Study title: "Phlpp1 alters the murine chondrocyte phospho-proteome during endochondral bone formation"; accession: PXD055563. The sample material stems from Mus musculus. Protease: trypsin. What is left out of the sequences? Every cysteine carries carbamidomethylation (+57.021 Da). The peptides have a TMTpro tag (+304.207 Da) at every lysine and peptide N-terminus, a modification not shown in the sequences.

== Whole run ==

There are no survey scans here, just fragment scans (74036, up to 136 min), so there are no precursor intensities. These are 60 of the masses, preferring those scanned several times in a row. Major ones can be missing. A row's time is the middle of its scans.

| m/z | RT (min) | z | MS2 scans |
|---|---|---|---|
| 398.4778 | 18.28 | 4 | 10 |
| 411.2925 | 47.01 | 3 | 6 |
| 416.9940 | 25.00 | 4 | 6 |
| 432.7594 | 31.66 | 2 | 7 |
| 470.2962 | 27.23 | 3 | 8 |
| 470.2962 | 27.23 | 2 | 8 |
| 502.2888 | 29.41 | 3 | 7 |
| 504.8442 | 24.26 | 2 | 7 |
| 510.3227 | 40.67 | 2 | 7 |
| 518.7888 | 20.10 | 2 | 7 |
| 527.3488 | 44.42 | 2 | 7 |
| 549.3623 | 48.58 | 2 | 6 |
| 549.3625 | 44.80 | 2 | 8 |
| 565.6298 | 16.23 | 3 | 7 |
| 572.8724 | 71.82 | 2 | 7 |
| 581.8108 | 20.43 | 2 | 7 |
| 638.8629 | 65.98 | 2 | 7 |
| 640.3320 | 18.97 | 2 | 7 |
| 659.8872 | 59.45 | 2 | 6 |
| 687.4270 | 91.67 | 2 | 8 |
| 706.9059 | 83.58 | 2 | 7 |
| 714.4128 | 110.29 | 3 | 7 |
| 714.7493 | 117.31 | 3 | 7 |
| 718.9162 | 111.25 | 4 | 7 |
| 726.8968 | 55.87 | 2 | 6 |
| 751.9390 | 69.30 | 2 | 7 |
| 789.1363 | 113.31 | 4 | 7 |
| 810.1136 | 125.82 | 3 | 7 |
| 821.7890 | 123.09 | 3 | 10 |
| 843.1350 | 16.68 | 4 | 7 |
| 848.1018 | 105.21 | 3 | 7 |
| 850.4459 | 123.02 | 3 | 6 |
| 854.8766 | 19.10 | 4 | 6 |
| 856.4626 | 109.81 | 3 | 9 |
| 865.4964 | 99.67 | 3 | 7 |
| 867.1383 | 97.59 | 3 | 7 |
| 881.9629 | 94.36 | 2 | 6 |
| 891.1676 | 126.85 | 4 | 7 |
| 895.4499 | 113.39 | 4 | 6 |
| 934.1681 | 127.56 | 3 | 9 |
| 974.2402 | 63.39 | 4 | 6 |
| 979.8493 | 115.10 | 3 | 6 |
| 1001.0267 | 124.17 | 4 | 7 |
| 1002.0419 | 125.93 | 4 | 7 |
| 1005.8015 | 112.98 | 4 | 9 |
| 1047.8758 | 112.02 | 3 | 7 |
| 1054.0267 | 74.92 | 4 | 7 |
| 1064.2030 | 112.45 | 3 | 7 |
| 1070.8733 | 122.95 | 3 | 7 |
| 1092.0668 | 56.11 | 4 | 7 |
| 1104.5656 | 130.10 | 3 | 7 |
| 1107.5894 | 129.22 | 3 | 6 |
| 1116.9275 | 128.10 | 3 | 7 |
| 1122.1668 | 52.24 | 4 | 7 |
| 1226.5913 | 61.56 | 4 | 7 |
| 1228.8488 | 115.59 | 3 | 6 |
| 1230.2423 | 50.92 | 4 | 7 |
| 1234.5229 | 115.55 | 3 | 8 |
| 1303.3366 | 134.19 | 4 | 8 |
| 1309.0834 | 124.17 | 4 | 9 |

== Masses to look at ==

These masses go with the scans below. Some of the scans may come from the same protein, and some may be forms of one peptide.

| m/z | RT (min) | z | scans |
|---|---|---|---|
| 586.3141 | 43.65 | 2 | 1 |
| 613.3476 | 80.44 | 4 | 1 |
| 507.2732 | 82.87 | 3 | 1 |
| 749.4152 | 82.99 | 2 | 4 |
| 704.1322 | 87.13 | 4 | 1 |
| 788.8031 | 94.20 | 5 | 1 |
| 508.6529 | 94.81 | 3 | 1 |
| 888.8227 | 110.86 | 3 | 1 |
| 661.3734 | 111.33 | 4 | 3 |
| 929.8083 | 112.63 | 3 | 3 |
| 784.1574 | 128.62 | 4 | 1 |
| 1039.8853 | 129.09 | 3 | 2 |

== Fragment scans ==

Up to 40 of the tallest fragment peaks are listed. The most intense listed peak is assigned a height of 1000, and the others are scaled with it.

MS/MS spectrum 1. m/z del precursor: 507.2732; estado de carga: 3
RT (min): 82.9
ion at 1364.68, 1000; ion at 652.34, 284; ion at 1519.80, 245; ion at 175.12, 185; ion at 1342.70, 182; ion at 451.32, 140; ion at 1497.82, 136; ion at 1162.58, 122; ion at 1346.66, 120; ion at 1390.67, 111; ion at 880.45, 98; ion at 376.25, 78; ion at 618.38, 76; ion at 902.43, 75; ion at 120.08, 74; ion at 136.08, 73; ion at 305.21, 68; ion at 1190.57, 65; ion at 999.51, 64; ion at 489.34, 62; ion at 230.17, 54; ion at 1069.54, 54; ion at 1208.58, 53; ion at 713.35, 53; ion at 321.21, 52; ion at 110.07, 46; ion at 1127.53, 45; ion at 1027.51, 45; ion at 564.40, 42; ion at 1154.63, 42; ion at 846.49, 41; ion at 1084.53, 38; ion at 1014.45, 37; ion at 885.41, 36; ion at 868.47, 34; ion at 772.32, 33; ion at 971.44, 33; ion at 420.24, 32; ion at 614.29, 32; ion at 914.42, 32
Annotated peaks: {"136.08": "Imm-Y", "175.12": "y1", "305.21": "cleaved tag", "376.25": "b1", "489.34": "b2", "618.38": "b3", "652.34": "y5", "772.32": "y6-NH3", "868.47": "b5", "885.41": "y7-NH3", "902.43": "y7", "1014.45": "y8-NH3", "1069.54": "b7", "1127.53": "y9-NH3", "1519.80": "parent"}
Ranked matches:
1) ALELDSNLYR plus a sodium ion in place of a proton (+21.982 Da), site not determined (90%)
Protein: Myosin-9 (Myh9, Q8VDD5)

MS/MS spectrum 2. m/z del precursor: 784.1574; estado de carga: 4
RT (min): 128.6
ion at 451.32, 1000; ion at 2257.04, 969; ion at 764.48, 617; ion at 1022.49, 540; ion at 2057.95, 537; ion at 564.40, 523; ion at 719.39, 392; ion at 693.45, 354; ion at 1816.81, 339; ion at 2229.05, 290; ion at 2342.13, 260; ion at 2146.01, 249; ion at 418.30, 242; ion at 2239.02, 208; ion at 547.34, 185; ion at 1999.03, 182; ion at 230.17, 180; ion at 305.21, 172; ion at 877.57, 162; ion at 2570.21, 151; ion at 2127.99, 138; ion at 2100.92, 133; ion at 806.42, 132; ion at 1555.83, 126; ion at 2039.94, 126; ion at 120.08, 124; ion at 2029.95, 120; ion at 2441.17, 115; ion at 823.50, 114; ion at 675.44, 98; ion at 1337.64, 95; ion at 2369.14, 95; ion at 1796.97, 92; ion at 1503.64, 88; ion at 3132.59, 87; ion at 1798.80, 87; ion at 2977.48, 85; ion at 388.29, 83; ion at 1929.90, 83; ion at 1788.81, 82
Annotated peaks: {"305.21": "cleaved tag", "418.30": "b1", "451.32": "y1", "547.34": "b2", "564.40": "y2", "675.44": "y3-H2O", "693.45": "y3", "719.39": "b4", "764.48": "y4", "806.42": "b5", "877.57": "y5", "1022.49": "b7", "1337.64": "b10", "1555.83": "y11", "1788.81": "a14", "1796.97": "y13", "1798.80": "b14-H2O", "1816.81": "b14", "1929.90": "b15", "1999.03": "y15", "2029.95": "a16", "2039.94": "b16-H2O", "2057.95": "b16", "2229.05": "a18", "2239.02": "b18-H2O", "2257.04": "b18", "2441.17": "b20", "2570.21": "b21"}
Ranked matches:
1) LEGDSTDLSDQIAELQAQIAELK with a calcium ion in place of two protons (+37.947 Da) (unlocalised) (90%)
Protein: Myosin-9 (Myh9, Q8VDD5)

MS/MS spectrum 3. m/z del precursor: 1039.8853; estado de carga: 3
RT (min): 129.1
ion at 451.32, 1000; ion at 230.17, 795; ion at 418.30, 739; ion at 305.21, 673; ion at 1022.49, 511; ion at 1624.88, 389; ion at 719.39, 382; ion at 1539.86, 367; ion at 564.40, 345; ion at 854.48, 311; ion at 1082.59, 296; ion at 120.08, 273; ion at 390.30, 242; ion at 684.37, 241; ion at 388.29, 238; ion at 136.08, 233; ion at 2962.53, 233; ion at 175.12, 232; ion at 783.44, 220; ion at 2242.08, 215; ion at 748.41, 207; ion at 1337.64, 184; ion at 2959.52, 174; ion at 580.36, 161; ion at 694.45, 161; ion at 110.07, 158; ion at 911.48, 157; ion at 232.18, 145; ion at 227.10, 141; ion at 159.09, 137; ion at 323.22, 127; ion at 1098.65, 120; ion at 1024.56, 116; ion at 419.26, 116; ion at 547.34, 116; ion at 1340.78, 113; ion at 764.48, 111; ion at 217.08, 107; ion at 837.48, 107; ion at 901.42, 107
Annotated peaks: {"305.21": "cleaved tag", "390.30": "a1", "418.30": "b1", "451.32": "y1", "547.34": "b2", "564.40": "y2", "719.39": "b4", "1022.49": "b7", "1098.65": "y7", "1337.64": "b10", "1539.86": "y11"}
Ranked matches:
1) LEGDSTDLSDQIAELQAQIAELK with a sodium ion in place of a proton (+21.982 Da); the site is not settled (40%)
Protein: Myosin-9 (Myh9, Q8VDD5), if the peptide is right

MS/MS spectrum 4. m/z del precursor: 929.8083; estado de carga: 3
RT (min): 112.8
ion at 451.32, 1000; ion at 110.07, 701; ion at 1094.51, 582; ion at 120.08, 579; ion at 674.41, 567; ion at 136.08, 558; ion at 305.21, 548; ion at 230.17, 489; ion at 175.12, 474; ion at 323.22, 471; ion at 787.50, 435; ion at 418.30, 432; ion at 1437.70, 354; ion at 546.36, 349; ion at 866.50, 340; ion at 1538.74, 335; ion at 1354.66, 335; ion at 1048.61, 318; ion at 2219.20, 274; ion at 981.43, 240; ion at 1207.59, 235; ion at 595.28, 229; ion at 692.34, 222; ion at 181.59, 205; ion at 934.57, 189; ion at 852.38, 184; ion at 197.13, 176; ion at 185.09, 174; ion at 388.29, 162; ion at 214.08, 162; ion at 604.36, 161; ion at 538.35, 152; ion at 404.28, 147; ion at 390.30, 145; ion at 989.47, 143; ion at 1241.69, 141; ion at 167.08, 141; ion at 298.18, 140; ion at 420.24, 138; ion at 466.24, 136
Annotated peaks: {"110.07": "Imm-H", "120.08": "Imm-F", "136.08": "Imm-Y", "175.12": "y1", "305.21": "cleaved tag", "390.30": "a1", "418.30": "b1", "466.24": "y3", "546.36": "b2", "595.28": "y4", "674.41": "b3", "787.50": "b4", "852.38": "y6", "934.57": "b5", "981.43": "y7", "1048.61": "b6", "1094.51": "y8", "1207.59": "y9", "1354.66": "y10", "1437.70": "y11-CH4SO", "1538.74": "y12-CH4SO"}
Ranked matches:
1) LQQLFNHTM(+15.99)FILEQEEYQR (99%)
Protein: Myosin-9 (Myh9, Q8VDD5) (or a close relative)

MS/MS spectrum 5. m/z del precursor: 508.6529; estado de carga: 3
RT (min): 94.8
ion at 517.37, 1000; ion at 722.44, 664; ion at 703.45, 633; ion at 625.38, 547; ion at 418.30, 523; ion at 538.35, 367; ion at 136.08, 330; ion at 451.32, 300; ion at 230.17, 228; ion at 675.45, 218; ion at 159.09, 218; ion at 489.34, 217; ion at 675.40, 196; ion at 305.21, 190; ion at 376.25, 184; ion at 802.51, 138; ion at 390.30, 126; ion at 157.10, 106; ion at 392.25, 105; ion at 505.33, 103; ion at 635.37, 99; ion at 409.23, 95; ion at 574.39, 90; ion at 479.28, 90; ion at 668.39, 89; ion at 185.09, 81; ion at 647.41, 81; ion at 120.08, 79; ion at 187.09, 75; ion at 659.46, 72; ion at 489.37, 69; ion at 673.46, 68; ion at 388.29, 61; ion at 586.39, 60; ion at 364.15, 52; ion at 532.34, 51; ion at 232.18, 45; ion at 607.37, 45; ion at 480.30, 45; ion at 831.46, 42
Annotated peaks: {"157.10": "internal-PS-CO", "159.09": "Imm-W", "185.09": "internal-PS", "305.21": "cleaved tag", "390.30": "a1", "418.30": "b1", "451.32": "y1", "489.37": "a2", "517.37": "b2", "538.35": "y2", "607.37": "y3-H2O", "625.38": "y3", "675.45": "a3", "703.45": "b3", "722.44": "y4", "802.51": "b4"}
Ranked matches:
1) LVWVPSSK (99%)
Protein: Myosin-9 (Myh9, Q8VDD5)

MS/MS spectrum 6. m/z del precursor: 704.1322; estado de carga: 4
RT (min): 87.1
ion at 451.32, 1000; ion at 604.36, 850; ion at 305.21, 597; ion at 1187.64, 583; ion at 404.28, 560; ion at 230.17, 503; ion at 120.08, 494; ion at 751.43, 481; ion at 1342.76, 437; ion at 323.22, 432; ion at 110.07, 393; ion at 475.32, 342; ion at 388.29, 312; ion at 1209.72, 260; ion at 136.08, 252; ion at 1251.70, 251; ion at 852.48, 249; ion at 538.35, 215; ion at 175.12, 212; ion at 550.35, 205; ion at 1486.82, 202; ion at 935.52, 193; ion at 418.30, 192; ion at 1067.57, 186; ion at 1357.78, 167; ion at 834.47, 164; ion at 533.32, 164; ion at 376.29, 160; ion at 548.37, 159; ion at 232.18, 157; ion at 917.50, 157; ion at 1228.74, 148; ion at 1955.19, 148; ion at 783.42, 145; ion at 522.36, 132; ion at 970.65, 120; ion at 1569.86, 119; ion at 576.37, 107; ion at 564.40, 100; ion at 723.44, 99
Annotated peaks: {"120.08": "Imm-F", "305.21": "cleaved tag", "376.29": "a1", "404.28": "b1", "451.32": "y1", "475.32": "b2", "538.35": "y2", "550.35": "y4 2+", "576.37": "a3", "604.36": "b3", "723.44": "a4", "751.43": "b4", "834.47": "b5-H2O", "852.48": "b5", "935.52": "b6-H2O", "970.65": "y3", "1067.57": "b7", "1228.74": "y5", "1357.78": "y6", "1486.82": "y7", "1569.86": "y8-CH4SO"}
Ranked matches:
1) VAEFTTNLM(+15.99)EEEEKSK (99%)
Protein: Myosin-9 (Myh9, Q8VDD5)

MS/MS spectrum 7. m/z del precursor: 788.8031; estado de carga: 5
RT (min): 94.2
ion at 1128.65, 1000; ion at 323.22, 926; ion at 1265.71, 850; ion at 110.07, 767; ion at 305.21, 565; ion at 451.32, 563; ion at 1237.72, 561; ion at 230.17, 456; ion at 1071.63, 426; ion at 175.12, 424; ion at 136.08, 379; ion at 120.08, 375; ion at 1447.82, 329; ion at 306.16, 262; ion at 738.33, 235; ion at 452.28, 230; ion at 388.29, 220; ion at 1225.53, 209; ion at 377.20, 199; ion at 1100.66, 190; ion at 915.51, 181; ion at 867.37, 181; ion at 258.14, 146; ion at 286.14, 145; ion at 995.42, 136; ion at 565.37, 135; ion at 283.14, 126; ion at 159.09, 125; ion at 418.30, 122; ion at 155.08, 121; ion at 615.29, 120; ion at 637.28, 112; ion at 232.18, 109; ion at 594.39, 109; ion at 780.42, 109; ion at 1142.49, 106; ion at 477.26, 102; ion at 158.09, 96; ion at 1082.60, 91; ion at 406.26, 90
Annotated peaks: {"110.07": "Imm-H", "120.08": "Imm-F", "136.08": "Imm-Y", "158.09": "y1-NH3", "175.12": "y1", "283.14": "internal-PGQ", "305.21": "cleaved tag", "306.16": "y2", "377.20": "y3", "637.28": "y5", "738.33": "y6", "867.37": "y7", "995.42": "y8", "1142.49": "y9"}
Ranked matches:
1) YRFLSNGHVTIPGQQDKDMFQETMEAMR isolated at M+2 (75%)
2) YRFLSN(+0.98)GHVTIPGQQDKDMFQETMEAMR isolated at M+1 (10%)
Protein: Myosin-9 (Myh9, Q8VDD5)

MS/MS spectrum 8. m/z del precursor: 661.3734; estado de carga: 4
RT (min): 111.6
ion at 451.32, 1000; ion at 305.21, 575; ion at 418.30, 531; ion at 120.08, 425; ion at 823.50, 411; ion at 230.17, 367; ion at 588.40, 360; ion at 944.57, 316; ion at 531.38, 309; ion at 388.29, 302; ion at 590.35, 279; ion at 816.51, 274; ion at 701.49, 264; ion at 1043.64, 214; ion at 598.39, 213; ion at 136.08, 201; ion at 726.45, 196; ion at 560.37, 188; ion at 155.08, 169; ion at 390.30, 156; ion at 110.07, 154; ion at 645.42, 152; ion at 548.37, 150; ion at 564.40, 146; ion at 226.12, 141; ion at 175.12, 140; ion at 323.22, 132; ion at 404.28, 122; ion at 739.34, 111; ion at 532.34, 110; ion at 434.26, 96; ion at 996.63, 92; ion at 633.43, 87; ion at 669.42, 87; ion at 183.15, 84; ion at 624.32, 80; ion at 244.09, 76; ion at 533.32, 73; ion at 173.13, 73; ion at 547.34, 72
Annotated peaks: {"120.08": "Imm-F", "155.08": "internal-PG", "226.12": "internal-PGA", "244.09": "internal-DQ", "305.21": "cleaved tag", "390.30": "a1", "418.30": "b1", "451.32": "y1", "531.38": "b2", "588.40": "b3", "598.39": "y2", "669.42": "y3", "701.49": "b4", "726.45": "y4", "816.51": "b5", "823.50": "y5", "944.57": "b6", "1043.64": "b7"}
Ranked matches:
1) IIGLDQVAGM(+15.99)SETALPGAFK (99%)
Protein: Myosin-9 (Myh9, Q8VDD5)

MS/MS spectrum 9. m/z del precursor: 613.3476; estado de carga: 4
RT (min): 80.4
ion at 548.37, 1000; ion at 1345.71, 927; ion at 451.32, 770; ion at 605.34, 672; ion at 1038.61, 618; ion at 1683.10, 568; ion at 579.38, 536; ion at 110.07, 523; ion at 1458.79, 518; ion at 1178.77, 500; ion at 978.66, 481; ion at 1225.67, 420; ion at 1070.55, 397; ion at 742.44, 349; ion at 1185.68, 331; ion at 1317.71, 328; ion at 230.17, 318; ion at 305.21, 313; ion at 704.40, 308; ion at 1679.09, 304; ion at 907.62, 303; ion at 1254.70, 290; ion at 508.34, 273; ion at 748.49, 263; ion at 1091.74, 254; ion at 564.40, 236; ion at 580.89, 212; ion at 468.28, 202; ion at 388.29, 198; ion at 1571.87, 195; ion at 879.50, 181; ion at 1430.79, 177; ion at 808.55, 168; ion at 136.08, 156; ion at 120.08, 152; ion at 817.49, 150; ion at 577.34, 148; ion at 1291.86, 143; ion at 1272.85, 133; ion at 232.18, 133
Annotated peaks: {"110.07": "Imm-H", "120.08": "Imm-F", "136.08": "Imm-Y", "305.21": "cleaved tag", "451.32": "y1", "508.34": "y2", "579.38": "y3", "742.44": "y4", "879.50": "y5", "1038.61": "b4", "1185.68": "b5", "1317.71": "a6", "1345.71": "b6", "1430.79": "a7", "1458.79": "b7", "1571.87": "b8"}
Ranked matches:
1) DKADFCIIHYAGK (99%)
Protein: Myosin-9 (Myh9, Q8VDD5) (or a close relative)
Further peaks fit a co-eluting peptide: KAVAISLPK (3+, m/z 613.75): y2 548.37, y4 748.49, b2 808.55, b3 907.62, b4 978.66, b5 1091.74, b6 1178.77, b7 1291.86

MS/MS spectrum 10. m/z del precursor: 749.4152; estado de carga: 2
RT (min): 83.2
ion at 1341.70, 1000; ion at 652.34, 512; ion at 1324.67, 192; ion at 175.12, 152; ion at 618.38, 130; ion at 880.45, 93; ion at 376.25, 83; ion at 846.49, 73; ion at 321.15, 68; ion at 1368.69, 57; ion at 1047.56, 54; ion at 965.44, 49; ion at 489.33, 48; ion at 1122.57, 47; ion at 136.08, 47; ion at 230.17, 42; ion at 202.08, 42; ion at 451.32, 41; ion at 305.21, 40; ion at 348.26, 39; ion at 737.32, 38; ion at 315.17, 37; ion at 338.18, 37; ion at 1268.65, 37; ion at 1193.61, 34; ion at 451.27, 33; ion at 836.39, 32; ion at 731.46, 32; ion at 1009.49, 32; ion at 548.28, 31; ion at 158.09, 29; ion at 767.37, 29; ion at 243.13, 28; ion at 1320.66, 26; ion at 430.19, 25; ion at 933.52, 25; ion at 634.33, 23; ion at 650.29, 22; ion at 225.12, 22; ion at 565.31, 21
Relative to scan 1, this peptide measures about 21.98 Da lighter. The peaks in common include scan 1's b1, b2, b3, y1 and y5. Moved by the same mass: that scan's b5 to 846.49, b7 to 1047.56, y7 to 880.45.
Annotated peaks: {"136.08": "Imm-Y", "158.09": "y1-NH3", "175.12": "y1", "202.08": "internal-SN", "225.12": "internal-LE-H2O", "243.13": "internal-LE", "305.21": "cleaved tag", "315.17": "internal-SNL", "321.15": "y2-NH3", "338.18": "y2", "348.26": "a1", "376.25": "b1", "430.19": "internal-LDSN", "451.27": "y3", "489.33": "b2", "548.28": "y4-NH3", "565.31": "y4", "618.38": "b3", "634.33": "y5-H2O", "652.34": "y5", "731.46": "b4", "767.37": "y6", "846.49": "b5", "880.45": "y7", "933.52": "b6", "1009.49": "y8", "1047.56": "b7", "1122.57": "y9"}
Ranked matches:
1) ALELDSNLYR (99%)
Protein: Myosin-9 (Myh9, Q8VDD5)

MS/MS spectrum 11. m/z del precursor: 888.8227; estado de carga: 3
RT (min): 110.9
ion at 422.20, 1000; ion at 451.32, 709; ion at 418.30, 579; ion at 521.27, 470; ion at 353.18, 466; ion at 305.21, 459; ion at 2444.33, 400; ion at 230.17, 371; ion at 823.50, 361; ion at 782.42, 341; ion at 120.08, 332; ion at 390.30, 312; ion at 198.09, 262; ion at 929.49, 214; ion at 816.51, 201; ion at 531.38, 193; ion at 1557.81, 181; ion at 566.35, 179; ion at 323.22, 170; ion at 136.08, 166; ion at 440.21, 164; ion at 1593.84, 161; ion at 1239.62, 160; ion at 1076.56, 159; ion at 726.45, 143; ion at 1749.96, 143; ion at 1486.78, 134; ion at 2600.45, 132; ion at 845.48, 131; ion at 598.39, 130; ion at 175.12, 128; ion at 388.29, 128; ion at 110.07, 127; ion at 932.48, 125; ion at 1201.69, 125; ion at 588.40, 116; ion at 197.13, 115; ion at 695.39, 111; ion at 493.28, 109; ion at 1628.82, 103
Annotated peaks: {"120.08": "Imm-F", "305.21": "cleaved tag", "390.30": "a1", "418.30": "b1", "451.32": "y1", "531.38": "b2", "588.40": "b3", "598.39": "y2", "726.45": "y4", "816.51": "b5", "823.50": "y5", "1486.78": "y12-CH4SO", "1557.81": "y13-CH4SO", "1593.84": "b13-CH4SO"}
Ranked matches:
1) IIGLDQVAGM(+15.99)SETALPGAFK with a sodium ion in place of a proton (+21.982 Da); the site is not settled (35%)
Protein: Myosin-9 (Myh9, Q8VDD5), if the peptide is right

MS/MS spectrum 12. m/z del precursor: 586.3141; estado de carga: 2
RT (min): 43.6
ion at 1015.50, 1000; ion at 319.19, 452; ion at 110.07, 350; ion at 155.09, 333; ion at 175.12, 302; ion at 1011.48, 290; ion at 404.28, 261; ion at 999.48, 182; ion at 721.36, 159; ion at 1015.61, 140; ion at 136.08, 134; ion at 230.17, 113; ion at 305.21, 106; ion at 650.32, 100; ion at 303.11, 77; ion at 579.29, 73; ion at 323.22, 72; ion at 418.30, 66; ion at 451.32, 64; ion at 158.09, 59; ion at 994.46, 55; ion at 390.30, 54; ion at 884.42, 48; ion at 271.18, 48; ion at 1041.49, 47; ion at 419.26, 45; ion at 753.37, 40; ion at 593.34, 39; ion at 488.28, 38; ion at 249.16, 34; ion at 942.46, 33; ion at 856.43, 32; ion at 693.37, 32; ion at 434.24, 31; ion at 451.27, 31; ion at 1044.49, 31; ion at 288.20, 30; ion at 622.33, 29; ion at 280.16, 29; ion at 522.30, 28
Annotated peaks: {"136.08": "Imm-Y", "158.09": "y1-NH3", "175.12": "y1", "271.18": "y2-NH3", "288.20": "y2", "303.11": "internal-CAA", "305.21": "cleaved tag", "419.26": "b1", "434.24": "y3-NH3", "451.27": "y3", "522.30": "y4", "579.29": "b2", "593.34": "y5", "622.33": "a3", "650.32": "b3", "693.37": "a4", "721.36": "b4", "753.37": "y6", "856.43": "a5", "884.42": "b5"}
Ranked matches:
1) NCAAYLR (99%)
Protein: Myosin-9 (Myh9, Q8VDD5)

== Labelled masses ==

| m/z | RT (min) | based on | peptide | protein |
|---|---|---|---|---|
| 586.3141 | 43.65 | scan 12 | NCAAYLR | Myh9 |
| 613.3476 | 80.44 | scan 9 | DKADFCIIHYAGK | Myh9 (or a close relative) |
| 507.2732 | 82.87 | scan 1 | ALELDSNLYR with a sodium ion in place of a proton (+21.982 Da); the site is not settled | Myh9 |
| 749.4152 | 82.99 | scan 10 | ALELDSNLYR | Myh9 |
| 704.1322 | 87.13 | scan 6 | VAEFTTNLM(+15.99)EEEEKSK | Myh9 |
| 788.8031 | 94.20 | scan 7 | YRFLSNGHVTIPGQQDKDMFQETMEAMR isolated at M+2 (uncertain) | Myh9 |
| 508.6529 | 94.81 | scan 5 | LVWVPSSK | Myh9 |
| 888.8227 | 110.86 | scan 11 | IIGLDQVAGM(+15.99)SETALPGAFK with a sodium ion in place of a proton (+21.982 Da) (unlocalised) (only a guess) | Myh9, if the peptide is right |
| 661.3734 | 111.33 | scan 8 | IIGLDQVAGM(+15.99)SETALPGAFK | Myh9 |
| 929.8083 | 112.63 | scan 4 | LQQLFNHTM(+15.99)FILEQEEYQR | Myh9 (or a close relative) |
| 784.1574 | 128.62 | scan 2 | LEGDSTDLSDQIAELQAQIAELK, carrying a calcium ion in place of two protons (+37.947 Da) at an undetermined site | Myh9 |
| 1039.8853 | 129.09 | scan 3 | LEGDSTDLSDQIAELQAQIAELK and a sodium ion in place of a proton (+21.982 Da), position not fixed by the fragments (only a guess) | Myh9, if the peptide is right |

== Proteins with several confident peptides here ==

- Scans 1, 2, 4, 5, 6, 7, 8, 9, 10 and 12: 9 peptides of Myosin-9 (Myh9, Q8VDD5). These scans cover residues 31-38, 300-327, 476-494, 564-576, 618-637, 746-755, 815-821, 1001-1016 and 1053-1075 of its 1960 residues. 2 of the peptides could also come from a close relative. Scans 3 and 11 may belong here too.